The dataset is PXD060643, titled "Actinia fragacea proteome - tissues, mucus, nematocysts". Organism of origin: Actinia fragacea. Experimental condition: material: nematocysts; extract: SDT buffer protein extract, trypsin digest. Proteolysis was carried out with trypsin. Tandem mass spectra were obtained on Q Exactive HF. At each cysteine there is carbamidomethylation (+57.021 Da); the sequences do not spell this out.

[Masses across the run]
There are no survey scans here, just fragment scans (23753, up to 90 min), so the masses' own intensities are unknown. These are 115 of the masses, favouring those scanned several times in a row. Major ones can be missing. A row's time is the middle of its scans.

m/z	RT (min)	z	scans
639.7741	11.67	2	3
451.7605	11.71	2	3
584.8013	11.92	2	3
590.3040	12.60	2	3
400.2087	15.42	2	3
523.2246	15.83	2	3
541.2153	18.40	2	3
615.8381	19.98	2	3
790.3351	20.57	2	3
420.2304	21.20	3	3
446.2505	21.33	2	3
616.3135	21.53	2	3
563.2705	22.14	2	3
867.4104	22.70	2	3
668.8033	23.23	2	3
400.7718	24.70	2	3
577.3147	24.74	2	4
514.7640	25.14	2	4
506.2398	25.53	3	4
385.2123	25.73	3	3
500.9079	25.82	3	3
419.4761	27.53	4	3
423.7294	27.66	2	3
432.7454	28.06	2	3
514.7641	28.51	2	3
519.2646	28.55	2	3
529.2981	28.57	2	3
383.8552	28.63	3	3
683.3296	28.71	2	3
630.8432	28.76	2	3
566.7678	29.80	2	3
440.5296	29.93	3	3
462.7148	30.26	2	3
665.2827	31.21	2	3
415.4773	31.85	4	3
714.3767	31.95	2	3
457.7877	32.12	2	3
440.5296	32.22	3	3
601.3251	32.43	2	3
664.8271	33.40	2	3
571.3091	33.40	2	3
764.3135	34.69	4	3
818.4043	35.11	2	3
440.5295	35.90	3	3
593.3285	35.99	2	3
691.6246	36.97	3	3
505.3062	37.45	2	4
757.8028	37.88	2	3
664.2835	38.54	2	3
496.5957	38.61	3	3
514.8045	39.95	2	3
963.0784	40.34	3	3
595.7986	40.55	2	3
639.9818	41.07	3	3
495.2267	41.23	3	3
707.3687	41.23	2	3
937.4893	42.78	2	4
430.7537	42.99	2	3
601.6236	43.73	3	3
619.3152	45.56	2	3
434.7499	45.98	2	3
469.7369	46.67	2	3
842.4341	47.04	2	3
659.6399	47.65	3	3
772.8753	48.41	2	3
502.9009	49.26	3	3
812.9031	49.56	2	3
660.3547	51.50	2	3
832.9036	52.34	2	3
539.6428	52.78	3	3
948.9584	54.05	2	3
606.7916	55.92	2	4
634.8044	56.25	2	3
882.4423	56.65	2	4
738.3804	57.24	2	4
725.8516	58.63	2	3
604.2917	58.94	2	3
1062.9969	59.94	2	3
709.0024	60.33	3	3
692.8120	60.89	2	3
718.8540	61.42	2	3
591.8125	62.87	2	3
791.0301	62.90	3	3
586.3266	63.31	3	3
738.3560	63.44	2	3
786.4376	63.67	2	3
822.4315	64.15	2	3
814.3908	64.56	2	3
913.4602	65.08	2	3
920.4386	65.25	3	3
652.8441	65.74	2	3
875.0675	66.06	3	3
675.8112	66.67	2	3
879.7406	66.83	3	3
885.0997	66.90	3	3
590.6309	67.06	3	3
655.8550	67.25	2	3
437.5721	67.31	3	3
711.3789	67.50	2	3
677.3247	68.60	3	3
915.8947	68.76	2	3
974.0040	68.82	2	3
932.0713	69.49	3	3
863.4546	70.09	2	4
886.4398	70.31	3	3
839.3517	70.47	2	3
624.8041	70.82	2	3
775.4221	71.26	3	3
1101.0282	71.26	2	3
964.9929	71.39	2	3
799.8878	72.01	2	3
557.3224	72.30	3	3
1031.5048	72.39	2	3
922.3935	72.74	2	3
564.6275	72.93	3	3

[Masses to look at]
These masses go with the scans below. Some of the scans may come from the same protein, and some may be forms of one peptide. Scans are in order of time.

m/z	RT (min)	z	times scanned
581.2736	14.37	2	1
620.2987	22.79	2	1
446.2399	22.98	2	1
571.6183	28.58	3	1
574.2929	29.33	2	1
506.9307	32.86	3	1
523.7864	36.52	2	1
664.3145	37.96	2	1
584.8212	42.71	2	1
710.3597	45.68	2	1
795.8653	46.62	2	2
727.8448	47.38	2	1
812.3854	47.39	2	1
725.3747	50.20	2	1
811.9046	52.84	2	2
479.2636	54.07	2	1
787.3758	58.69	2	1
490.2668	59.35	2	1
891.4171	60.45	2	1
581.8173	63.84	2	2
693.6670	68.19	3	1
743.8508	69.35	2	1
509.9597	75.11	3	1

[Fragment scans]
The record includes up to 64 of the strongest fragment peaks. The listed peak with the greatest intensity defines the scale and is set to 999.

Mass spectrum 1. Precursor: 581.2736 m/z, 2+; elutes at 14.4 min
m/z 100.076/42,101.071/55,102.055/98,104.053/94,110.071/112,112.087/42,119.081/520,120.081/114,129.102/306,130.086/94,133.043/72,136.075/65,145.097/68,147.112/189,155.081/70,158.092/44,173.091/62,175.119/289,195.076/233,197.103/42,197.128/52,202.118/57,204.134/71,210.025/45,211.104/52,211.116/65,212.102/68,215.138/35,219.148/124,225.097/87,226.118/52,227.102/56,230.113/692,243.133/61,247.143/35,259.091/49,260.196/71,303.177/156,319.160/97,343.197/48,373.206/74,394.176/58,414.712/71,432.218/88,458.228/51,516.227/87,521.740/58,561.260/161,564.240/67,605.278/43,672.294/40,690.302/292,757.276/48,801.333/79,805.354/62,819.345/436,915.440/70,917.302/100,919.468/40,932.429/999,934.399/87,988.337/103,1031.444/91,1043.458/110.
Candidate: TQLEEEEQR 99%
Identified fragments:
m/z 100.076/42 none,101.071/55 immonium Q,102.055/98 immonium E,104.053/94 none,110.071/112 none,112.087/42 immonium R-NH3,119.081/520 none,120.081/114 none,129.102/306 none,130.086/94 none,133.043/72 none,136.075/65 none,145.097/68 none,147.112/189 none,155.081/70 none,158.092/44 y1-NH3,173.091/62 none,175.119/289 y1,195.076/233 none,197.103/42 none,197.128/52 none,202.118/57 a2,204.134/71 none,210.025/45 none,211.104/52 none,211.116/65 none,212.102/68 b2-H2O,215.138/35 int. LE-CO,219.148/124 none,225.097/87 none,226.118/52 none,227.102/56 none,230.113/692 b2,243.133/61 int. LE,247.143/35 none,259.091/49 int. EE,260.196/71 none,303.177/156 y2,319.160/97 none,343.197/48 b3,373.206/74 none,394.176/58 none,414.712/71 none,432.218/88 y3,458.228/51 none,516.227/87 none,521.740/58 y8-H2O(2+),561.260/161 y4,564.240/67 none,605.278/43 none,672.294/40 y5-H2O,690.302/292 y5,757.276/48 none,801.333/79 y6-H2O,805.354/62 none,819.345/436 y6,915.440/70 none,917.302/100 none,919.468/40 none,932.429/999 y7,934.399/87 none,988.337/103 none,1031.444/91 none,1043.458/110 y8-NH3.

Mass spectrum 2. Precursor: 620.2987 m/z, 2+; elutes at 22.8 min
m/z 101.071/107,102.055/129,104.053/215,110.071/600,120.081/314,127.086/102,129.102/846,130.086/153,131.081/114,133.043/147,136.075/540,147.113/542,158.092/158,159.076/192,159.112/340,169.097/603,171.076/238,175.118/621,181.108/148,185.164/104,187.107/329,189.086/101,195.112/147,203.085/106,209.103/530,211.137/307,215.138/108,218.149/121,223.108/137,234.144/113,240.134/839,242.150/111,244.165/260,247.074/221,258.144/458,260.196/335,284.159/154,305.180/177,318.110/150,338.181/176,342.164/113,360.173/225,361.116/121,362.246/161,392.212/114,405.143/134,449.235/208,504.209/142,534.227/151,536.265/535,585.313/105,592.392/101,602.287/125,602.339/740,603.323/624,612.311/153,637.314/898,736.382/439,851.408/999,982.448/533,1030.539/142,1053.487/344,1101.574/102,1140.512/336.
Candidate: VSAMDVTSGSSAK 99%
Identified fragments:
m/z 101.071/107 none,102.055/129 none,104.053/215 immonium M,110.071/600 none,120.081/314 none,127.086/102 none,129.102/846 y1-H2O,130.086/153 y1-NH3,131.081/114 int. SA-CO,133.043/147 none,136.075/540 none,147.113/542 y1,158.092/158 none,159.076/192 int. SA,159.112/340 a2,169.097/603 b2-H2O,171.076/238 int. TS-H2O,175.118/621 none,181.108/148 none,185.164/104 none,187.107/329 b2,189.086/101 int. TS,195.112/147 none,203.085/106 int. AM,209.103/530 none,211.137/307 none,215.138/108 none,218.149/121 y2,223.108/137 none,234.144/113 none,240.134/839 b3-H2O,242.150/111 none,244.165/260 none,247.074/221 int. MD,258.144/458 b3,260.196/335 none,284.159/154 none,305.180/177 y3,318.110/150 int. AMD,338.181/176 none,342.164/113 none,360.173/225 none,361.116/121 none,362.246/161 none,392.212/114 y4,405.143/134 int. SAMD,449.235/208 y5,504.209/142 b5,534.227/151 none,536.265/535 y6,585.313/105 none,592.392/101 none,602.287/125 none,602.339/740 none,603.323/624 none,612.311/153 none,637.314/898 y7,736.382/439 y8,851.408/999 y9,982.448/533 y10,1030.539/142 none,1053.487/344 y11,1101.574/102 none,1140.512/336 y12.

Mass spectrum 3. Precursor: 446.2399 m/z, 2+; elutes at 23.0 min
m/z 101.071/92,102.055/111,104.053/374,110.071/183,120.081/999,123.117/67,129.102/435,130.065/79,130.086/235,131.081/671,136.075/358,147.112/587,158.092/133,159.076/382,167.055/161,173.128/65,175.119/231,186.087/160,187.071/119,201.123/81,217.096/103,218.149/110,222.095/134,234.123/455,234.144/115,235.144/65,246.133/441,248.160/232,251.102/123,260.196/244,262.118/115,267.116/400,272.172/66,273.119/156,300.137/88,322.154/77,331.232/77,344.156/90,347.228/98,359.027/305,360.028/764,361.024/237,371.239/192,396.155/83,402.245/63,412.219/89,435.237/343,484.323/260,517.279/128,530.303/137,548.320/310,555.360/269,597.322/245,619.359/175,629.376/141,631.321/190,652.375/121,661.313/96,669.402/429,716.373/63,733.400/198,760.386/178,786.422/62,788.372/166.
Candidate: SANALLM[Oxidation]R 99%
Identified fragments:
m/z 101.071/92 none,102.055/111 none,104.053/374 immonium M,110.071/183 none,120.081/999 none,123.117/67 none,129.102/435 none,130.065/79 none,130.086/235 none,131.081/671 a2,136.075/358 none,147.112/587 none,158.092/133 y1-NH3,159.076/382 b2,167.055/161 none,173.128/65 none,175.119/231 y1,186.087/160 none,187.071/119 none,201.123/81 none,217.096/103 none,218.149/110 none,222.095/134 none,234.123/455 none,234.144/115 none,235.144/65 none,246.133/441 none,248.160/232 none,251.102/123 none,260.196/244 none,262.118/115 none,267.116/400 none,272.172/66 none,273.119/156 b3,300.137/88 none,322.154/77 y2,331.232/77 none,344.156/90 b4,347.228/98 none,359.027/305 none,360.028/764 none,361.024/237 none,371.239/192 y3-CH4SO,396.155/83 none,402.245/63 none,412.219/89 none,435.237/343 y3,484.323/260 y4-CH4SO,517.279/128 none,530.303/137 none,548.320/310 y4,555.360/269 y5-CH4SO,597.322/245 none,619.359/175 y5,629.376/141 none,631.321/190 none,652.375/121 none,661.313/96 none,669.402/429 y6-CH4SO,716.373/63 y6-NH3,733.400/198 y6,760.386/178 none,786.422/62 none,788.372/166 none.

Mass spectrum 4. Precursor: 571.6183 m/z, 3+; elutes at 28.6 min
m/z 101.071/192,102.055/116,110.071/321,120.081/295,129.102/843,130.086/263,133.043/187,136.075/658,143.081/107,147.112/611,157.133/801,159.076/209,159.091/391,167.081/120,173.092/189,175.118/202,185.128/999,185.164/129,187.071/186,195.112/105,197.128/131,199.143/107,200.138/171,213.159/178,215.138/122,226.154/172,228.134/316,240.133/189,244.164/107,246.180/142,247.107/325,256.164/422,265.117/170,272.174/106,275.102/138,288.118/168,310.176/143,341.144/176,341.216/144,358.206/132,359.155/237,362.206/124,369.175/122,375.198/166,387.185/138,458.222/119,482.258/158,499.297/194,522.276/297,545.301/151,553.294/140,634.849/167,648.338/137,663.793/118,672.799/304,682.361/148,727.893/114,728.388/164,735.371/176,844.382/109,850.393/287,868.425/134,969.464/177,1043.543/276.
Candidate: ALALGGTCTGEHGIGNGK 99%
Identified fragments:
m/z 101.071/192 none,102.055/116 immonium E,110.071/321 immonium H,120.081/295 none,129.102/843 y1-H2O,130.086/263 y1-NH3,133.043/187 immonium C(cam),136.075/658 none,143.081/107 none,147.112/611 y1,157.133/801 a2,159.076/209 none,159.091/391 none,167.081/120 none,173.092/189 none,175.118/202 none,185.128/999 b2,185.164/129 none,187.071/186 none,195.112/105 none,197.128/131 none,199.143/107 none,200.138/171 none,213.159/178 none,215.138/122 none,226.154/172 none,228.134/316 int. LGG,240.133/189 none,244.164/107 none,246.180/142 none,247.107/325 none,256.164/422 b3,265.117/170 none,272.174/106 none,275.102/138 none,288.118/168 int. TGE,310.176/143 none,341.144/176 none,341.216/144 none,358.206/132 none,359.155/237 none,362.206/124 none,369.175/122 none,375.198/166 y4,387.185/138 none,458.222/119 none,482.258/158 none,499.297/194 none,522.276/297 none,545.301/151 y6,553.294/140 none,634.849/167 none,648.338/137 none,663.793/118 y14-H2O(2+),672.799/304 y14(2+),682.361/148 y7,727.893/114 none,728.388/164 none,735.371/176 none,844.382/109 none,850.393/287 none,868.425/134 y9,969.464/177 y10,1043.543/276 none.

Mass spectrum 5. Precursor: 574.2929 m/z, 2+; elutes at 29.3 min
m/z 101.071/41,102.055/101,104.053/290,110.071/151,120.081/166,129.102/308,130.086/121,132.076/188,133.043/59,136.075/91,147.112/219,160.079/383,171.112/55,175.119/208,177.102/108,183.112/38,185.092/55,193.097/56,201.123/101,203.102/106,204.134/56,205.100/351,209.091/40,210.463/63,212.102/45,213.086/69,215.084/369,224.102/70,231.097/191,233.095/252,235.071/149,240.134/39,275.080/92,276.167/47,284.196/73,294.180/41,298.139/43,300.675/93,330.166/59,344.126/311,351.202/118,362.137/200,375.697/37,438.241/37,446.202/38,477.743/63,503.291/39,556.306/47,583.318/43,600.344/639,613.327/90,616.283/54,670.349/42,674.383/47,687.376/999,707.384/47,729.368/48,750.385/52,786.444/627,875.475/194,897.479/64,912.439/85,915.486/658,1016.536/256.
Candidate: MTEVSPNLTR 99%
Identified fragments:
m/z 101.071/41 none,102.055/101 immonium E,104.053/290 immonium M,110.071/151 none,120.081/166 none,129.102/308 none,130.086/121 none,132.076/188 none,133.043/59 none,136.075/91 none,147.112/219 none,160.079/383 none,171.112/55 none,175.119/208 y1,177.102/108 none,183.112/38 none,185.092/55 int. SP,193.097/56 none,201.123/101 none,203.102/106 int. TE-CO,204.134/56 none,205.100/351 a2,209.091/40 none,210.463/63 none,212.102/45 int. PN,213.086/69 int. TE-H2O,215.084/369 b2-H2O,224.102/70 none,231.097/191 int. TE,233.095/252 b2,235.071/149 none,240.134/39 none,275.080/92 none,276.167/47 y2,284.196/73 none,294.180/41 none,298.139/43 none,300.675/93 y5(2+),330.166/59 int. TEV,344.126/311 b3-H2O,351.202/118 none,362.137/200 b3,375.697/37 none,438.241/37 none,446.202/38 none,477.743/63 none,503.291/39 y4,556.306/47 none,583.318/43 y5-NH3,600.344/639 y5,613.327/90 none,616.283/54 none,670.349/42 y6-NH3,674.383/47 none,687.376/999 y6,707.384/47 none,729.368/48 none,750.385/52 none,786.444/627 y7,875.475/194 none,897.479/64 y8-H2O,912.439/85 none,915.486/658 y8,1016.536/256 y9.

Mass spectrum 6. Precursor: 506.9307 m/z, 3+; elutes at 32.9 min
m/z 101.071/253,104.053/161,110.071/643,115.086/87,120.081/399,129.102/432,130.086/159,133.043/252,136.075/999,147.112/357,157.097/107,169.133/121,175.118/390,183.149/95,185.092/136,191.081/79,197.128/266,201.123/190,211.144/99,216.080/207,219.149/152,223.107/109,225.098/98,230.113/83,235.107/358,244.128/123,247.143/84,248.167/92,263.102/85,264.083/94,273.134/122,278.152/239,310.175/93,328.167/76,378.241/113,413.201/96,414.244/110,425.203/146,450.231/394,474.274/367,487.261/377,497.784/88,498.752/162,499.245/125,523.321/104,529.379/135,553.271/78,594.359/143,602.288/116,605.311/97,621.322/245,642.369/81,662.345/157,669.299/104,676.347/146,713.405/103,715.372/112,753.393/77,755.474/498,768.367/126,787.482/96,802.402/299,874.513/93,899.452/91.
Candidate: SPKPIASCAMPVMK picked at isotope +2 99%
Identified fragments:
m/z 101.071/253 none,104.053/161 immonium M,110.071/643 none,115.086/87 none,120.081/399 none,129.102/432 y1-H2O,130.086/159 y1-NH3,133.043/252 immonium C(cam),136.075/999 none,147.112/357 y1,157.097/107 b3(2+),169.133/121 none,175.118/390 none,183.149/95 none,185.092/136 b2,191.081/79 none,197.128/266 none,201.123/190 none,211.144/99 none,216.080/207 none,219.149/152 none,223.107/109 none,225.098/98 none,230.113/83 none,235.107/358 none,244.128/123 none,247.143/84 none,248.167/92 none,263.102/85 none,264.083/94 none,273.134/122 none,278.152/239 y2,310.175/93 none,328.167/76 none,378.241/113 none,413.201/96 none,414.244/110 none,425.203/146 none,450.231/394 none,474.274/367 y4,487.261/377 none,497.784/88 none,498.752/162 none,499.245/125 none,523.321/104 b5,529.379/135 none,553.271/78 none,594.359/143 b6,602.288/116 none,605.311/97 y5,621.322/245 none,642.369/81 none,662.345/157 none,669.299/104 none,676.347/146 y6,713.405/103 none,715.372/112 y13(2+),753.393/77 none,755.474/498 none,768.367/126 none,787.482/96 none,802.402/299 none,874.513/93 none,899.452/91 none.

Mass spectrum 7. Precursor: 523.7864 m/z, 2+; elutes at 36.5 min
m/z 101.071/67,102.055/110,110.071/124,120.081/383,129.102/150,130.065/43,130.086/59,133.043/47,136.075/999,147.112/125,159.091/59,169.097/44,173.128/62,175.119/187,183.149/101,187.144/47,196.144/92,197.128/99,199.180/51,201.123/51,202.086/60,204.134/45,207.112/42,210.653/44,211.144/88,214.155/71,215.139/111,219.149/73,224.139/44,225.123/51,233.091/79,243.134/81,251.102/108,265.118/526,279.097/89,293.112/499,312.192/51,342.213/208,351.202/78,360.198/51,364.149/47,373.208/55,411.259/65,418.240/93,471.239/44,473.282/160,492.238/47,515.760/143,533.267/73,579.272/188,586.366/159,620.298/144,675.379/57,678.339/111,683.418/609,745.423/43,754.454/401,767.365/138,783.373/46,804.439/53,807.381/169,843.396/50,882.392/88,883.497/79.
Candidate: YEAPLINAR 99%
Identified fragments:
m/z 101.071/67 none,102.055/110 immonium E,110.071/124 none,120.081/383 none,129.102/150 none,130.065/43 none,130.086/59 none,133.043/47 none,136.075/999 immonium Y,147.112/125 none,159.091/59 none,169.097/44 int. AP,173.128/62 none,175.119/187 y1,183.149/101 int. PL-CO,187.144/47 none,196.144/92 none,197.128/99 none,199.180/51 none,201.123/51 none,202.086/60 none,204.134/45 none,207.112/42 none,210.653/44 none,211.144/88 int. PL,214.155/71 none,215.139/111 none,219.149/73 none,224.139/44 none,225.123/51 none,233.091/79 none,243.134/81 none,251.102/108 none,265.118/526 a2,279.097/89 none,293.112/499 b2,312.192/51 none,342.213/208 y6(2+),351.202/78 none,360.198/51 y3,364.149/47 b3,373.208/55 none,411.259/65 none,418.240/93 none,471.239/44 none,473.282/160 y4,492.238/47 none,515.760/143 none,533.267/73 none,579.272/188 none,586.366/159 y5,620.298/144 none,675.379/57 none,678.339/111 none,683.418/609 y6,745.423/43 none,754.454/401 y7,767.365/138 none,783.373/46 none,804.439/53 none,807.381/169 none,843.396/50 none,882.392/88 none,883.497/79 y8.

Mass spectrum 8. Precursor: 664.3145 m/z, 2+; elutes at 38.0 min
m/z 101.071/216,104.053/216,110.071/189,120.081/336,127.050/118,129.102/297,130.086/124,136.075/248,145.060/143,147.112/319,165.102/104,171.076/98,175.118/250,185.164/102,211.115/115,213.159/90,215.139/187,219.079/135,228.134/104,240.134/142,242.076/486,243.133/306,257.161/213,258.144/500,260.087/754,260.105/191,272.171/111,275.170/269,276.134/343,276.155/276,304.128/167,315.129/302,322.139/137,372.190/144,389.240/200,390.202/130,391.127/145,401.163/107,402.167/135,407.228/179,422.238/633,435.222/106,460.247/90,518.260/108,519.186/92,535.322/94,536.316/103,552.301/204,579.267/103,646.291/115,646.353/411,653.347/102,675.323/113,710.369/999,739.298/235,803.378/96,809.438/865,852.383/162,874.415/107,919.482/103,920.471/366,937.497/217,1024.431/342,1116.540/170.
Candidate: GSDMQVGTYIEK 99%
Identified fragments:
m/z 101.071/216 immonium Q,104.053/216 immonium M,110.071/189 none,120.081/336 none,127.050/118 b2-H2O,129.102/297 y1-H2O,130.086/124 y1-NH3,136.075/248 immonium Y,145.060/143 b2,147.112/319 y1,165.102/104 none,171.076/98 none,175.118/250 none,185.164/102 none,211.115/115 none,213.159/90 none,215.139/187 int. IE-CO,219.079/135 none,228.134/104 int. QV,240.134/142 none,242.076/486 b3-H2O,243.133/306 int. IE,257.161/213 none,258.144/500 y2-H2O,260.087/754 b3,260.105/191 int. MQ,272.171/111 none,275.170/269 none,276.134/343 none,276.155/276 y2,304.128/167 int. GTY-H2O,315.129/302 none,322.139/137 int. GTY,372.190/144 none,389.240/200 y3,390.202/130 none,391.127/145 b4,401.163/107 none,402.167/135 none,407.228/179 none,422.238/633 none,435.222/106 int. GTYI,460.247/90 y8-H2O(2+),518.260/108 none,519.186/92 b5,535.322/94 none,536.316/103 none,552.301/204 y4,579.267/103 none,646.291/115 none,646.353/411 none,653.347/102 y5,675.323/113 none,710.369/999 y6,739.298/235 none,803.378/96 none,809.438/865 y7,852.383/162 none,874.415/107 none,919.482/103 y8-H2O,920.471/366 y8-NH3,937.497/217 y8,1024.431/342 none,1116.540/170 none.

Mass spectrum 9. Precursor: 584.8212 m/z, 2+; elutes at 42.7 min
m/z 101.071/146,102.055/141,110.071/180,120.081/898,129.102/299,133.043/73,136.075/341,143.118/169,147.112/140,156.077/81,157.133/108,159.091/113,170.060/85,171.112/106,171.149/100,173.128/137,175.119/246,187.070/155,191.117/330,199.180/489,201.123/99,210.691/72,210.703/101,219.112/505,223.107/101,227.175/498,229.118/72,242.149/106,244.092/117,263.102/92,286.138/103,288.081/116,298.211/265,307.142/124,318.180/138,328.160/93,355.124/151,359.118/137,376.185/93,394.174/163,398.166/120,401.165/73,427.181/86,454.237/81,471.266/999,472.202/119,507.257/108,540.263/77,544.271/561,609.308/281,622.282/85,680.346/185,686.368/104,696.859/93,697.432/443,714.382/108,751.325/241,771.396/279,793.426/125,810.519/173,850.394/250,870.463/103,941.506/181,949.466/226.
Candidate: ADGDLLIPAQR 99%
Identified fragments:
m/z 101.071/146 immonium Q,102.055/141 none,110.071/180 none,120.081/898 none,129.102/299 none,133.043/73 none,136.075/341 none,143.118/169 none,147.112/140 none,156.077/81 none,157.133/108 none,159.091/113 none,170.060/85 none,171.112/106 none,171.149/100 none,173.128/137 none,175.119/246 y1,187.070/155 b2,191.117/330 none,199.180/489 none,201.123/99 none,210.691/72 none,210.703/101 none,219.112/505 none,223.107/101 none,227.175/498 none,229.118/72 none,242.149/106 none,244.092/117 b3,263.102/92 none,286.138/103 none,288.081/116 none,298.211/265 none,307.142/124 none,318.180/138 none,328.160/93 none,355.124/151 none,359.118/137 b4,376.185/93 none,394.174/163 none,398.166/120 none,401.165/73 none,427.181/86 none,454.237/81 y4-NH3,471.266/999 y4,472.202/119 b5,507.257/108 none,540.263/77 none,544.271/561 none,609.308/281 none,622.282/85 none,680.346/185 none,686.368/104 none,696.859/93 none,697.432/443 y6,714.382/108 none,751.325/241 none,771.396/279 none,793.426/125 none,810.519/173 y7,850.394/250 none,870.463/103 none,941.506/181 none,949.466/226 none.
Another precursor seems to contribute: FAVVEDISCK, charge 2, m/z 584.29; its peaks: y1 147.112, b2 219.112, y2 307.142, b3 318.180, y3 394.174, y4 507.257, y5 622.282, y6 751.325, y7 850.394, y8 949.466

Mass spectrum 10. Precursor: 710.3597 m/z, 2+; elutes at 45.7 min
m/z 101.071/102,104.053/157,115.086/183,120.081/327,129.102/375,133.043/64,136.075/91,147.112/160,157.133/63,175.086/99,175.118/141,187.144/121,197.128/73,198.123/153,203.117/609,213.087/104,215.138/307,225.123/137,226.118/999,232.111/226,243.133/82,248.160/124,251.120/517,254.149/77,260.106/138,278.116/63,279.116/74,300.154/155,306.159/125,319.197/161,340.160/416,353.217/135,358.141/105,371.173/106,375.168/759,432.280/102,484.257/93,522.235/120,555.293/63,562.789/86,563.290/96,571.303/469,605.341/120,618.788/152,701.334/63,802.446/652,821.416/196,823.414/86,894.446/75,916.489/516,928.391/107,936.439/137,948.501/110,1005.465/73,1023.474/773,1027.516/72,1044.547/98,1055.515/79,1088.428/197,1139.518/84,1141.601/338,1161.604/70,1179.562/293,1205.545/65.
Candidate: FMPQNPCIIATK 99%
Identified fragments:
m/z 101.071/102 immonium Q,104.053/157 immonium M,115.086/183 none,120.081/327 immonium F,129.102/375 y1-H2O,133.043/64 immonium C(cam),136.075/91 none,147.112/160 y1,157.133/63 none,175.086/99 none,175.118/141 none,187.144/121 none,197.128/73 none,198.123/153 none,203.117/609 none,213.087/104 none,215.138/307 none,225.123/137 none,226.118/999 none,232.111/226 none,243.133/82 none,248.160/124 y2,251.120/517 a2,254.149/77 none,260.106/138 none,278.116/63 none,279.116/74 b2,300.154/155 none,306.159/125 none,319.197/161 y3,340.160/416 int. PQN,353.217/135 none,358.141/105 none,371.173/106 int. PCI,375.168/759 none,432.280/102 y4,484.257/93 int. PCII,522.235/120 none,555.293/63 int. PCIIA,562.789/86 y10-NH3(2+),563.290/96 y10-NH3(2+) isotope,571.303/469 y10(2+),605.341/120 none,618.788/152 none,701.334/63 none,802.446/652 y7,821.416/196 none,823.414/86 none,894.446/75 none,916.489/516 y8,928.391/107 none,936.439/137 none,948.501/110 none,1005.465/73 none,1023.474/773 none,1027.516/72 y9-NH3,1044.547/98 y9,1055.515/79 none,1088.428/197 none,1139.518/84 none,1141.601/338 y10,1161.604/70 none,1179.562/293 none,1205.545/65 none.

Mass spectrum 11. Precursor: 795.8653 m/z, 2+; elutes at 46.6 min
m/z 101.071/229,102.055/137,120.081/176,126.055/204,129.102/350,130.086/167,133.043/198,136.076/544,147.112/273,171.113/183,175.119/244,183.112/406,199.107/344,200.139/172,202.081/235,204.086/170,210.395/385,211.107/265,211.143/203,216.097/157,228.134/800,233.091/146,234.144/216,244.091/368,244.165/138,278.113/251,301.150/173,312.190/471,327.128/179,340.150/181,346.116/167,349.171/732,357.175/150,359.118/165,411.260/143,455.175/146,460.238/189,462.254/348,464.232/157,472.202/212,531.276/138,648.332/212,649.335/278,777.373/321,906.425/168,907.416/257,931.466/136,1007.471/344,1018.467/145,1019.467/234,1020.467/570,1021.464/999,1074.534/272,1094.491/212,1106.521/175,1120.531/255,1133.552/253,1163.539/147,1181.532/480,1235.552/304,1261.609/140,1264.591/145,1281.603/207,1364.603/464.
Candidate: LNEDVNEEWISDK 99%
Identified fragments:
m/z 101.071/229 none,102.055/137 immonium E,120.081/176 none,126.055/204 none,129.102/350 y1-H2O,130.086/167 y1-NH3,133.043/198 none,136.076/544 none,147.112/273 y1,171.113/183 none,175.119/244 none,183.112/406 none,199.107/344 none,200.139/172 a2,202.081/235 none,204.086/170 none,210.395/385 none,211.107/265 b2-NH3,211.143/203 none,216.097/157 none,228.134/800 b2,233.091/146 none,234.144/216 none,244.091/368 none,244.165/138 none,278.113/251 none,301.150/173 none,312.190/471 none,327.128/179 none,340.150/181 b3-NH3,346.116/167 none,349.171/732 y3,357.175/150 b3,359.118/165 int. NED,411.260/143 none,455.175/146 b4-NH3,460.238/189 none,462.254/348 y4,464.232/157 none,472.202/212 b4,531.276/138 none,648.332/212 y5,649.335/278 none,777.373/321 y6,906.425/168 y7,907.416/257 none,931.466/136 none,1007.471/344 none,1018.467/145 none,1019.467/234 none,1020.467/570 y8,1021.464/999 none,1074.534/272 none,1094.491/212 none,1106.521/175 none,1120.531/255 none,1133.552/253 none,1163.539/147 none,1181.532/480 none,1235.552/304 none,1261.609/140 none,1264.591/145 none,1281.603/207 none,1364.603/464 none.

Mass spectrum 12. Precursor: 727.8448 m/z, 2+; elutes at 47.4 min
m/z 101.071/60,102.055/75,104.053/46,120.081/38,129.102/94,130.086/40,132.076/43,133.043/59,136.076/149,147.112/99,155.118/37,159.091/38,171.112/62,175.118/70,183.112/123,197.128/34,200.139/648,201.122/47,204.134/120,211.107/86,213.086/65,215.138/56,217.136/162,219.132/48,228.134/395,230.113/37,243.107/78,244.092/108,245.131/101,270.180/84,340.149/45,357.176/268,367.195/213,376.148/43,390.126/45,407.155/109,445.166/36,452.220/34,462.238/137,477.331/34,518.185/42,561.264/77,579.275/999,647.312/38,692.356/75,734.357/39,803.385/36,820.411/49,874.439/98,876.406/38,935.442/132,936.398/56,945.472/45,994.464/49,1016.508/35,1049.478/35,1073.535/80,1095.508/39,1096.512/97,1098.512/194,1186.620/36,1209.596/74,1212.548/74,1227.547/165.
Candidate: NLEYDQIPDYGK 99%
Identified fragments:
m/z 101.071/60 immonium Q,102.055/75 immonium E,104.053/46 none,120.081/38 none,129.102/94 y1-H2O,130.086/40 y1-NH3,132.076/43 none,133.043/59 none,136.076/149 immonium Y,147.112/99 y1,155.118/37 none,159.091/38 none,171.112/62 none,175.118/70 none,183.112/123 none,197.128/34 none,200.139/648 a2,201.122/47 none,204.134/120 y2,211.107/86 b2-NH3,213.086/65 int. PD,215.138/56 none,217.136/162 none,219.132/48 none,228.134/395 b2,230.113/37 none,243.107/78 none,244.092/108 int. DQ,245.131/101 none,270.180/84 none,340.149/45 b3-NH3,357.176/268 b3,367.195/213 y3,376.148/43 int. PDY,390.126/45 none,407.155/109 int. YDQ,445.166/36 none,452.220/34 none,462.238/137 none,477.331/34 none,518.185/42 none,561.264/77 y5-H2O,579.275/999 y5,647.312/38 none,692.356/75 y6,734.357/39 none,803.385/36 y7-NH3,820.411/49 y7,874.439/98 none,876.406/38 b7,935.442/132 y8,936.398/56 none,945.472/45 none,994.464/49 none,1016.508/35 none,1049.478/35 none,1073.535/80 none,1095.508/39 none,1096.512/97 none,1098.512/194 y9,1186.620/36 none,1209.596/74 none,1212.548/74 none,1227.547/165 y10.

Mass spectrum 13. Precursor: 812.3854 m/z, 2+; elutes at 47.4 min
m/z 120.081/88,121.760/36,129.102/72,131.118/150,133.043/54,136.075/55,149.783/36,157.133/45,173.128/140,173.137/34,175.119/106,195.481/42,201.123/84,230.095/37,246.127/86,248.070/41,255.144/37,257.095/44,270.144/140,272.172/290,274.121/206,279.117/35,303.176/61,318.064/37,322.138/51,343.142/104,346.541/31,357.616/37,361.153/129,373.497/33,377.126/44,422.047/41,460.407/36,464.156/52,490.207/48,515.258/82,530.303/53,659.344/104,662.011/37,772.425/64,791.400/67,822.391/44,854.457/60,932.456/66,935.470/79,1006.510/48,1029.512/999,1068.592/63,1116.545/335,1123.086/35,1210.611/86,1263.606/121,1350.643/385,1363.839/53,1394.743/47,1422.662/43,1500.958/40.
Candidate: LCSFSPCIEQVQR 99%
Identified fragments:
m/z 120.081/88 immonium F,121.760/36 none,129.102/72 none,131.118/150 none,133.043/54 immonium C(cam),136.075/55 none,149.783/36 none,157.133/45 none,173.128/140 none,173.137/34 none,175.119/106 y1,195.481/42 none,201.123/84 none,230.095/37 none,246.127/86 a2,248.070/41 int. CS,255.144/37 none,257.095/44 none,270.144/140 none,272.172/290 none,274.121/206 b2,279.117/35 none,303.176/61 y2,318.064/37 none,322.138/51 int. SFS,343.142/104 b3-H2O,346.541/31 none,357.616/37 none,361.153/129 b3,373.497/33 none,377.126/44 none,422.047/41 none,460.407/36 none,464.156/52 none,490.207/48 b4-H2O,515.258/82 y8(2+),530.303/53 y4,659.344/104 y5,662.011/37 none,772.425/64 y6,791.400/67 none,822.391/44 none,854.457/60 none,932.456/66 y7,935.470/79 none,1006.510/48 none,1029.512/999 y8,1068.592/63 none,1116.545/335 y9,1123.086/35 none,1210.611/86 none,1263.606/121 y10,1350.643/385 y11,1363.839/53 none,1394.743/47 none,1422.662/43 none,1500.958/40 none.

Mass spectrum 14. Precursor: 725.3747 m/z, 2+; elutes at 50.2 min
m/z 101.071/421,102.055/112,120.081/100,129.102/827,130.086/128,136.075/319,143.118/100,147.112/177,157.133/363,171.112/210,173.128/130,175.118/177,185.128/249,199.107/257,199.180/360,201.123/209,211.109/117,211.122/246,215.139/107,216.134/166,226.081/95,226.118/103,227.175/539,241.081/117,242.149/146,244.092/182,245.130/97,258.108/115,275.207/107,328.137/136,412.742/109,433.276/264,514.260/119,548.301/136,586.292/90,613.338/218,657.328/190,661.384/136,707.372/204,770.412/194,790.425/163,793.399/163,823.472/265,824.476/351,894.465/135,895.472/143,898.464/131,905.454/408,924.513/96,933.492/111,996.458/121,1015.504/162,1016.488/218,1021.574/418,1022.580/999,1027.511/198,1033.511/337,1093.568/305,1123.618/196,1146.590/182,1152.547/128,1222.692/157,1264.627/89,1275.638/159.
Candidate: no confident match

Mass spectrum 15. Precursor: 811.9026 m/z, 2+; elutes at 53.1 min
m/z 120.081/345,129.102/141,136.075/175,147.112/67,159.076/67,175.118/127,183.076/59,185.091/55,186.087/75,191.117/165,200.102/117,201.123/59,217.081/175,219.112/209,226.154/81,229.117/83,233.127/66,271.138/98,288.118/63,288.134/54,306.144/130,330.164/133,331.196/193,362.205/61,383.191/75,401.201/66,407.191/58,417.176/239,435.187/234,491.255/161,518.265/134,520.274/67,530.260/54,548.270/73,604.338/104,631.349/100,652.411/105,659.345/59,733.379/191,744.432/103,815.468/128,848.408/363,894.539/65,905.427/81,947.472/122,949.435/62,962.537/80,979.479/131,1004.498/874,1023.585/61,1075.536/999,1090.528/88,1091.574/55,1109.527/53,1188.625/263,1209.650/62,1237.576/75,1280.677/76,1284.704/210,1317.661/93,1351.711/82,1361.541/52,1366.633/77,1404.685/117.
Candidate: FASEIAGVDELGTTGR 99%
Identified fragments:
m/z 120.081/345 immonium F,129.102/141 none,136.075/175 none,147.112/67 none,159.076/67 int. AS,175.118/127 y1,183.076/59 none,185.091/55 none,186.087/75 none,191.117/165 a2,200.102/117 none,201.123/59 none,217.081/175 int. SE,219.112/209 b2,226.154/81 none,229.117/83 none,233.127/66 none,271.138/98 none,288.118/63 int. ASE,288.134/54 b3-H2O,306.144/130 b3,330.164/133 int. SEI,331.196/193 none,362.205/61 none,383.191/75 none,401.201/66 int. ASEI,407.191/58 a4,417.176/239 b4-H2O,435.187/234 b4,491.255/161 y5,518.265/134 none,520.274/67 a5,530.260/54 b5-H2O,548.270/73 b5,604.338/104 y6,631.349/100 none,652.411/105 none,659.345/59 none,733.379/191 y7,744.432/103 none,815.468/128 none,848.408/363 y8,894.539/65 none,905.427/81 none,947.472/122 y9,949.435/62 none,962.537/80 none,979.479/131 none,1004.498/874 y10,1023.585/61 none,1075.536/999 y11,1090.528/88 none,1091.574/55 none,1109.527/53 none,1188.625/263 y12,1209.650/62 none,1237.576/75 none,1280.677/76 none,1284.704/210 none,1317.661/93 y13,1351.711/82 none,1361.541/52 none,1366.633/77 none,1404.685/117 y14.
Another precursor seems to contribute: EQCDEFALLSQQR, charge 2, m/z 812.37; its peaks: y4 518.265, y5 631.349, y6 744.432, y7 815.468, y8 962.537, y9 1091.574, y11 1366.633

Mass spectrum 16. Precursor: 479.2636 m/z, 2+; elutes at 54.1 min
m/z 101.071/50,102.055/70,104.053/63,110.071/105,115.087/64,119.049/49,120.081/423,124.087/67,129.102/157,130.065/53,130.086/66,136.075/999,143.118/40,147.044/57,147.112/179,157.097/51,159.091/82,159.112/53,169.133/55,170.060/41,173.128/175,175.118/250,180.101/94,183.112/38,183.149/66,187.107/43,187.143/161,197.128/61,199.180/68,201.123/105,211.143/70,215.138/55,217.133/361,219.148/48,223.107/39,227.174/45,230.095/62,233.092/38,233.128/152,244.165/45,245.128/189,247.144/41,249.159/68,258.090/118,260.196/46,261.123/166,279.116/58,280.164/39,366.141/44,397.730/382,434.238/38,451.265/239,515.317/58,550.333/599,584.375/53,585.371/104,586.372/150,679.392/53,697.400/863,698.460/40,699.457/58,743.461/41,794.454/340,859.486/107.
Candidate: YPFVYLR 99%
Identified fragments:
m/z 101.071/50 none,102.055/70 none,104.053/63 none,110.071/105 none,115.087/64 none,119.049/49 none,120.081/423 immonium F,124.087/67 none,129.102/157 none,130.065/53 none,130.086/66 none,136.075/999 immonium Y,143.118/40 none,147.044/57 none,147.112/179 none,157.097/51 none,159.091/82 none,159.112/53 none,169.133/55 none,170.060/41 none,173.128/175 none,175.118/250 y1,180.101/94 none,183.112/38 none,183.149/66 none,187.107/43 none,187.143/161 none,197.128/61 none,199.180/68 none,201.123/105 none,211.143/70 none,215.138/55 none,217.133/361 int. PF-CO,219.148/48 int. FV-CO,223.107/39 none,227.174/45 none,230.095/62 none,233.092/38 none,233.128/152 a2,244.165/45 none,245.128/189 int. PF,247.144/41 int. FV,249.159/68 none,258.090/118 none,260.196/46 none,261.123/166 b2,279.116/58 none,280.164/39 none,366.141/44 none,397.730/382 y6(2+),434.238/38 y3-NH3,451.265/239 y3,515.317/58 none,550.333/599 y4,584.375/53 none,585.371/104 none,586.372/150 none,679.392/53 none,697.400/863 y5,698.460/40 none,699.457/58 none,743.461/41 none,794.454/340 y6,859.486/107 none.

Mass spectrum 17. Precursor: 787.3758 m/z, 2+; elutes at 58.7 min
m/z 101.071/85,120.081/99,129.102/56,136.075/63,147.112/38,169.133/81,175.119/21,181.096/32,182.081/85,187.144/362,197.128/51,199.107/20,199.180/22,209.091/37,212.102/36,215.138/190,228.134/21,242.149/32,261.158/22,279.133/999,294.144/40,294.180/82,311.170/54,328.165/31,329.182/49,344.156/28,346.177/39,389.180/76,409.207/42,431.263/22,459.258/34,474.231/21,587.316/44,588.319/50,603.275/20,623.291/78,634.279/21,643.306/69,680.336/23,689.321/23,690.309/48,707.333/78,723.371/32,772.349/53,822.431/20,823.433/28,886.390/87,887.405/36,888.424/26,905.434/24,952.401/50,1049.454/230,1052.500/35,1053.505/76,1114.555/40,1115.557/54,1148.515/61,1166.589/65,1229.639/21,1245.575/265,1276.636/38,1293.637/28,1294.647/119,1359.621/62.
Candidate: TLNPVYNESFDFK 90%
Identified fragments:
m/z 101.071/85 none,120.081/99 immonium F,129.102/56 y1-H2O,136.075/63 immonium Y,147.112/38 y1,169.133/81 none,175.119/21 none,181.096/32 none,182.081/85 none,187.144/362 a2,197.128/51 b2-H2O,199.107/20 none,199.180/22 none,209.091/37 none,212.102/36 int. NP,215.138/190 b2,228.134/21 int. LN,242.149/32 none,261.158/22 none,279.133/999 none,294.144/40 none,294.180/82 y2,311.170/54 b3-H2O,328.165/31 none,329.182/49 b3,344.156/28 none,346.177/39 none,389.180/76 none,409.207/42 y3,431.263/22 none,459.258/34 none,474.231/21 int. NPVY,587.316/44 none,588.319/50 none,603.275/20 int. PVYNE,623.291/78 y10(2+),634.279/21 none,643.306/69 y5,680.336/23 none,689.321/23 none,690.309/48 int. PVYNES,707.333/78 none,723.371/32 none,772.349/53 y6,822.431/20 none,823.433/28 none,886.390/87 y7,887.405/36 none,888.424/26 none,905.434/24 none,952.401/50 none,1049.454/230 y8,1052.500/35 none,1053.505/76 none,1114.555/40 none,1115.557/54 none,1148.515/61 y9,1166.589/65 none,1229.639/21 none,1245.575/265 y10,1276.636/38 none,1293.637/28 none,1294.647/119 none,1359.621/62 y11.

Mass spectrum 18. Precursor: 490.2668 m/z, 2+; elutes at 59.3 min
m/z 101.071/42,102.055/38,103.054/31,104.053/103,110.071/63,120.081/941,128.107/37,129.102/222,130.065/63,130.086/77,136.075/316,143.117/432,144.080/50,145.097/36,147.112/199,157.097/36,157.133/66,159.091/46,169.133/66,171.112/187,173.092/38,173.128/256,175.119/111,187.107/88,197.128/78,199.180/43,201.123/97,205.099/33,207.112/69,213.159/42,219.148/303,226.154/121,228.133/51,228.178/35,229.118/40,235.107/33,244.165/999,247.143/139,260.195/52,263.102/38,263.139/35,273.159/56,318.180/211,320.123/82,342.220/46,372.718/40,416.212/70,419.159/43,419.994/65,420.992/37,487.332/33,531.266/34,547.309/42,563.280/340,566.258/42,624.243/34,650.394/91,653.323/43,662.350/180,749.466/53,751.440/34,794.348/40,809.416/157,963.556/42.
Candidate: GLFVFGDPK 99%
Identified fragments:
m/z 101.071/42 none,102.055/38 none,103.054/31 none,104.053/103 none,110.071/63 none,120.081/941 immonium F,128.107/37 none,129.102/222 y1-H2O,130.065/63 none,130.086/77 y1-NH3,136.075/316 none,143.117/432 a2,144.080/50 none,145.097/36 none,147.112/199 y1,157.097/36 none,157.133/66 none,159.091/46 none,169.133/66 none,171.112/187 b2,173.092/38 none,173.128/256 none,175.119/111 none,187.107/88 none,197.128/78 none,199.180/43 none,201.123/97 none,205.099/33 none,207.112/69 none,213.159/42 none,219.148/303 int. FV-CO,226.154/121 y2-H2O,228.133/51 none,228.178/35 none,229.118/40 none,235.107/33 none,244.165/999 y2,247.143/139 int. FV,260.195/52 none,263.102/38 none,263.139/35 none,273.159/56 none,318.180/211 b3,320.123/82 int. FGD,342.220/46 none,372.718/40 none,416.212/70 y4,419.159/43 none,419.994/65 none,420.992/37 none,487.332/33 none,531.266/34 none,547.309/42 none,563.280/340 y5,566.258/42 none,624.243/34 none,650.394/91 none,653.323/43 none,662.350/180 y6,749.466/53 none,751.440/34 none,794.348/40 none,809.416/157 y7,963.556/42 none.

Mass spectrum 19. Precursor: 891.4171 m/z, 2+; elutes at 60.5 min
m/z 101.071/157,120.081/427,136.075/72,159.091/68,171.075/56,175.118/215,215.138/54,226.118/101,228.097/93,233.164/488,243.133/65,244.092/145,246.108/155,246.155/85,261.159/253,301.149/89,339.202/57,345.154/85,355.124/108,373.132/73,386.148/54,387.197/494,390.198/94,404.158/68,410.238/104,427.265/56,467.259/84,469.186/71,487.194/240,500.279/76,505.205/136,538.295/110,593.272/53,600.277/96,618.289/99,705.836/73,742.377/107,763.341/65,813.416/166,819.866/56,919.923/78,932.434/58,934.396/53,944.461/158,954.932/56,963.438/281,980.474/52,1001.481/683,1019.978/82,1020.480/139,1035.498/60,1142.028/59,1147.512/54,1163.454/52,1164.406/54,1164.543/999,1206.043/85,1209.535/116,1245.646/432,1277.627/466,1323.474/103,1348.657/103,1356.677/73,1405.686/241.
Candidate: TSGMGAIYGMAQNIPDR 99%
Identified fragments:
m/z 101.071/157 immonium Q,120.081/427 none,136.075/72 immonium Y,159.091/68 none,171.075/56 b2-H2O,175.118/215 y1,215.138/54 none,226.118/101 none,228.097/93 b3-H2O,233.164/488 none,243.133/65 none,244.092/145 none,246.108/155 b3,246.155/85 none,261.159/253 none,301.149/89 none,339.202/57 none,345.154/85 none,355.124/108 none,373.132/73 none,386.148/54 none,387.197/494 y3,390.198/94 none,404.158/68 none,410.238/104 none,427.265/56 none,467.259/84 none,469.186/71 none,487.194/240 b6-H2O,500.279/76 y4,505.205/136 b6,538.295/110 none,593.272/53 none,600.277/96 b7-H2O,618.289/99 b7,705.836/73 none,742.377/107 y6,763.341/65 b8-H2O,813.416/166 y7,819.866/56 none,919.923/78 none,932.434/58 none,934.396/53 none,944.461/158 y8,954.932/56 none,963.438/281 none,980.474/52 none,1001.481/683 y9,1019.978/82 none,1020.480/139 none,1035.498/60 none,1142.028/59 none,1147.512/54 y10-NH3,1163.454/52 none,1164.406/54 none,1164.543/999 y10,1206.043/85 none,1209.535/116 none,1245.646/432 none,1277.627/466 y11,1323.474/103 none,1348.657/103 y12,1356.677/73 none,1405.686/241 y13.

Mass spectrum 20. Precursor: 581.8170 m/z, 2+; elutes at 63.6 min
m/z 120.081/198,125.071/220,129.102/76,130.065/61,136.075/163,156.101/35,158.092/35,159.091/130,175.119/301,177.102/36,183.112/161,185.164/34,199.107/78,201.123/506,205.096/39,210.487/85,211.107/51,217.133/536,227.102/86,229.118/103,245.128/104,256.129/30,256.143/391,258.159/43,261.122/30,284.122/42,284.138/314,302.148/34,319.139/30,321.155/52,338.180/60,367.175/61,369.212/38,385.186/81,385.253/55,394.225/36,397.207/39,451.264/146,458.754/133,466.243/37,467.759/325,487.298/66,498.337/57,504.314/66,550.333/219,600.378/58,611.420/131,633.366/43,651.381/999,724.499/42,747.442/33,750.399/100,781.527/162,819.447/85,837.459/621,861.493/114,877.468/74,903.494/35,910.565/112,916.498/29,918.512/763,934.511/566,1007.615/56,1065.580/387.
Candidate: EVPWTVLYR 99%
Identified fragments:
m/z 120.081/198 none,125.071/220 none,129.102/76 none,130.065/61 none,136.075/163 immonium Y,156.101/35 none,158.092/35 y1-NH3,159.091/130 immonium W,175.119/301 y1,177.102/36 none,183.112/161 none,185.164/34 none,199.107/78 none,201.123/506 a2,205.096/39 none,210.487/85 none,211.107/51 b2-H2O,217.133/536 none,227.102/86 none,229.118/103 b2,245.128/104 none,256.129/30 none,256.143/391 int. PW-CO,258.159/43 none,261.122/30 none,284.122/42 none,284.138/314 int. PW,302.148/34 none,319.139/30 none,321.155/52 y2-NH3,338.180/60 y2,367.175/61 int. PWT-H2O,369.212/38 none,385.186/81 int. PWT,385.253/55 none,394.225/36 none,397.207/39 none,451.264/146 y3,458.754/133 y7-H2O(2+),466.243/37 none,467.759/325 y7(2+),487.298/66 none,498.337/57 none,504.314/66 none,550.333/219 y4,600.378/58 none,611.420/131 none,633.366/43 y5-H2O,651.381/999 y5,724.499/42 none,747.442/33 none,750.399/100 none,781.527/162 none,819.447/85 y6-H2O,837.459/621 y6,861.493/114 none,877.468/74 none,903.494/35 none,910.565/112 none,916.498/29 y7-H2O,918.512/763 none,934.511/566 y7,1007.615/56 none,1065.580/387 none.
Another precursor seems to contribute: GVPEGIILPIR, charge 2, m/z 582.36; its peaks: y3 385.253, y4 498.337, y5 611.420, y7 781.527, y8 910.565, y9 1007.615

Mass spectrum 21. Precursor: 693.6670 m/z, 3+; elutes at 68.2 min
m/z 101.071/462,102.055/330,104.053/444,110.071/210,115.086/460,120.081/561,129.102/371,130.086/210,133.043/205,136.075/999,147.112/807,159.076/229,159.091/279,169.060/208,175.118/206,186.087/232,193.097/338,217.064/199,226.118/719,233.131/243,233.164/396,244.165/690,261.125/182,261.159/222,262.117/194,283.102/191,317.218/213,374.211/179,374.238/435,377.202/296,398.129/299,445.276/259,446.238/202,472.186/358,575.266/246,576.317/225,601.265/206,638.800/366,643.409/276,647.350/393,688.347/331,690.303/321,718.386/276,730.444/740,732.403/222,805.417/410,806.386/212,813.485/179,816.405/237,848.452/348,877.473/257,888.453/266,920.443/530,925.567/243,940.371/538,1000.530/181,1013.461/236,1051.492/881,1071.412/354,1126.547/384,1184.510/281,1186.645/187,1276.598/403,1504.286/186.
Candidate: IFNAEDIPQMDSAAMQGIK 99%
Identified fragments:
m/z 101.071/462 immonium Q,102.055/330 immonium E,104.053/444 immonium M,110.071/210 none,115.086/460 none,120.081/561 immonium F,129.102/371 y1-H2O,130.086/210 y1-NH3,133.043/205 none,136.075/999 none,147.112/807 y1,159.076/229 none,159.091/279 none,169.060/208 none,175.118/206 none,186.087/232 none,193.097/338 none,217.064/199 none,226.118/719 none,233.131/243 none,233.164/396 a2,244.165/690 none,261.125/182 none,261.159/222 b2,262.117/194 none,283.102/191 none,317.218/213 y3,374.211/179 none,374.238/435 none,377.202/296 none,398.129/299 none,445.276/259 y4,446.238/202 b4,472.186/358 int. PQMD,575.266/246 none,576.317/225 y5,601.265/206 none,638.800/366 y12(2+),643.409/276 none,647.350/393 y6,688.347/331 none,690.303/321 b6,718.386/276 y7,730.444/740 none,732.403/222 none,805.417/410 y8,806.386/212 none,813.485/179 none,816.405/237 none,848.452/348 none,877.473/257 none,888.453/266 none,920.443/530 y9,925.567/243 none,940.371/538 none,1000.530/181 none,1013.461/236 none,1051.492/881 y10,1071.412/354 none,1126.547/384 none,1184.510/281 none,1186.645/187 none,1276.598/403 y12,1504.286/186 none.

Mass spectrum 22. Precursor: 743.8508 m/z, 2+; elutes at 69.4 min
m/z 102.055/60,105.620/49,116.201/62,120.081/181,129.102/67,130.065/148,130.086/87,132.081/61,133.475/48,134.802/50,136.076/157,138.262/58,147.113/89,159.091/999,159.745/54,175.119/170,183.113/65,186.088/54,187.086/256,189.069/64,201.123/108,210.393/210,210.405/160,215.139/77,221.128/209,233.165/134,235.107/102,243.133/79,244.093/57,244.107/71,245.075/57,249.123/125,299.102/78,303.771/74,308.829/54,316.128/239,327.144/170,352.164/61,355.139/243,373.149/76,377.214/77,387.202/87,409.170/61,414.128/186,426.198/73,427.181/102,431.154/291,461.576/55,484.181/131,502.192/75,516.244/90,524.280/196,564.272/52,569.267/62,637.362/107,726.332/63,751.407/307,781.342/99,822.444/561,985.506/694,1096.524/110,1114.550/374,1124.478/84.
Candidate: EGWEYANLFTTR 99%
Identified fragments:
m/z 102.055/60 a1,105.620/49 none,116.201/62 none,120.081/181 immonium F,129.102/67 none,130.065/148 none,130.086/87 none,132.081/61 none,133.475/48 none,134.802/50 none,136.076/157 immonium Y,138.262/58 none,147.113/89 none,159.091/999 immonium W,159.745/54 none,175.119/170 y1,183.113/65 none,186.088/54 int. AN,187.086/256 none,189.069/64 none,201.123/108 none,210.393/210 none,210.405/160 none,215.139/77 none,221.128/209 int. FT-CO,233.165/134 none,235.107/102 int. YA,243.133/79 none,244.093/57 none,244.107/71 int. GW,245.075/57 none,249.123/125 int. FT,299.102/78 none,303.771/74 none,308.829/54 none,316.128/239 int. WE,327.144/170 none,352.164/61 none,355.139/243 b3-H2O,373.149/76 b3,377.214/77 y3,387.202/87 none,409.170/61 none,414.128/186 none,426.198/73 none,427.181/102 none,431.154/291 none,461.576/55 none,484.181/131 b4-H2O,502.192/75 b4,516.244/90 none,524.280/196 y4,564.272/52 none,569.267/62 none,637.362/107 y5,726.332/63 none,751.407/307 y6,781.342/99 none,822.444/561 y7,985.506/694 y8,1096.524/110 none,1114.550/374 y9,1124.478/84 none.

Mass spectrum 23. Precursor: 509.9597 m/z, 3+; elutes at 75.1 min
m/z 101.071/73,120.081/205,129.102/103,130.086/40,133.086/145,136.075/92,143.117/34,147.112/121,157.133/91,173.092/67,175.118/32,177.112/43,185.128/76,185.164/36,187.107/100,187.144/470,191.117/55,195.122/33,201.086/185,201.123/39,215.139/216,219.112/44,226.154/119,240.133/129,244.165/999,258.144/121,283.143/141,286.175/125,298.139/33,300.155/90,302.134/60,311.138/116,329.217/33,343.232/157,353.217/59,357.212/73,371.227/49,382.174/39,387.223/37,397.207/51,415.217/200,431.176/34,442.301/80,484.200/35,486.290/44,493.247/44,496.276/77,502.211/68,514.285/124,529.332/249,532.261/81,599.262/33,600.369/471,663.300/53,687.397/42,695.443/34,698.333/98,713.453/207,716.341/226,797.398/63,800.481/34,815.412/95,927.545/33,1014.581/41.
Candidate: unknown

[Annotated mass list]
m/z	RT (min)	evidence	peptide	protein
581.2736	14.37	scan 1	TQLEEEEQR	Protein kinase C (A0A6P8I1B0)
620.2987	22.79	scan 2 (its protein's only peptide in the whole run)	VSAMDVTSGSSAK	Heat shock 70 kDa protein 12A-like (A0A6P8II27) (rests on one peptide)
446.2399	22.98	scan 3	SANALLM[Oxidation]R	Large ribosomal subunit protein eL24 (A0A6P8IQ63)
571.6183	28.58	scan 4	ALALGGTCTGEHGIGNGK	D-lactate dehydrogenase (cytochrome) (A0A6P8GY31)
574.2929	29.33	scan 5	MTEVSPNLTR	NADH-ubiquinone oxidoreductase 75 kDa subunit, mitochondrial (A0A6P8I6V2)
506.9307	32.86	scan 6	SPKPIASCAMPVMK picked at isotope +2	NADH-ubiquinone oxidoreductase 75 kDa subunit, mitochondrial (A0A6P8I6V2)
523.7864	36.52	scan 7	YEAPLINAR	NADH-ubiquinone oxidoreductase 75 kDa subunit, mitochondrial (A0A6P8I6V2)
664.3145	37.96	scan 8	GSDMQVGTYIEK	NADH-ubiquinone oxidoreductase 75 kDa subunit, mitochondrial (A0A6P8I6V2)
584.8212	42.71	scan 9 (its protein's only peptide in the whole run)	ADGDLLIPAQR	Methylmalonic aciduria type A protein, mitochondrial-like (A0A6P8HVX9) (rests on one peptide)
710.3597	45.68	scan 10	FMPQNPCIIATK	Histone-binding protein RBBP7 (A0A6P8IZ31)
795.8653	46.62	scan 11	LNEDVNEEWISDK	NADH-ubiquinone oxidoreductase 75 kDa subunit, mitochondrial (A0A6P8I6V2)
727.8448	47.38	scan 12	NLEYDQIPDYGK	non-specific serine/threonine protein kinase (A0A6P8HT96)
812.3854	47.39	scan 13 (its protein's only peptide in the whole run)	LCSFSPCIEQVQR	tRNA (adenine(58)-N(1))-methyltransferase catalytic subunit TRMT61A (A0A6P8HM98) (rests on one peptide)
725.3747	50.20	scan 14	no label	-
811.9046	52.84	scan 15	FASEIAGVDELGTTGR	NADH-ubiquinone oxidoreductase 75 kDa subunit, mitochondrial (A0A6P8I6V2)
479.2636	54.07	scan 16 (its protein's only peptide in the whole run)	YPFVYLR	Uncharacterized protein LOC116288368 (A0A6P8HEE9) (rests on one peptide)
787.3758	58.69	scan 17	TLNPVYNESFDFK	Protein kinase C (A0A6P8I1B0)
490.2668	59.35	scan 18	GLFVFGDPK	sphinganine-1-phosphate aldolase (A0A6P8H4J0)
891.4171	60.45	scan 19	TSGMGAIYGMAQNIPDR	sphinganine-1-phosphate aldolase (A0A6P8H4J0)
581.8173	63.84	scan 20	EVPWTVLYR	Large ribosomal subunit protein eL24 (A0A6P8IQ63)
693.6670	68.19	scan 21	IFNAEDIPQMDSAAMQGIK	Myoferlin-like (A0A6P8ISL3)
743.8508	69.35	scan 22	EGWEYANLFTTR	Myoferlin-like (A0A6P8ISL3)
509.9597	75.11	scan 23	no label	-

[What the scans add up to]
- Scans 1 and 17: 2 peptides of Protein kinase C (LOC116297255, A0A6P8I1B0, Actinia tenebrosa). These scans cover residues 216-228 and 308-316 of its 671 residues.
- Scans 3 and 20: 2 peptides of Large ribosomal subunit protein eL24 (LOC116303605, A0A6P8IQ63, Actinia tenebrosa). These scans cover residues 36-43 and 48-56 of its 132 residues.
- Scans 5, 6, 7, 8, 11 and 15: 6 peptides of NADH-ubiquinone oxidoreductase 75 kDa subunit, mitochondrial (LOC116299210, A0A6P8I6V2, Actinia tenebrosa). These scans cover residues 92-105, 170-197, 262-274, 394-402 and 630-639 of its 671 residues.
- Scans 18 and 19: 2 peptides of sphinganine-1-phosphate aldolase (LOC116287788, A0A6P8H4J0, Actinia tenebrosa). These scans cover residues 460-468 and 540-556 of its 581 residues.
- Scans 21 and 22: 2 peptides of Myoferlin-like (LOC116304566, A0A6P8ISL3, Actinia tenebrosa). These scans cover residues 372-390 and 1028-1039 of its 2026 residues.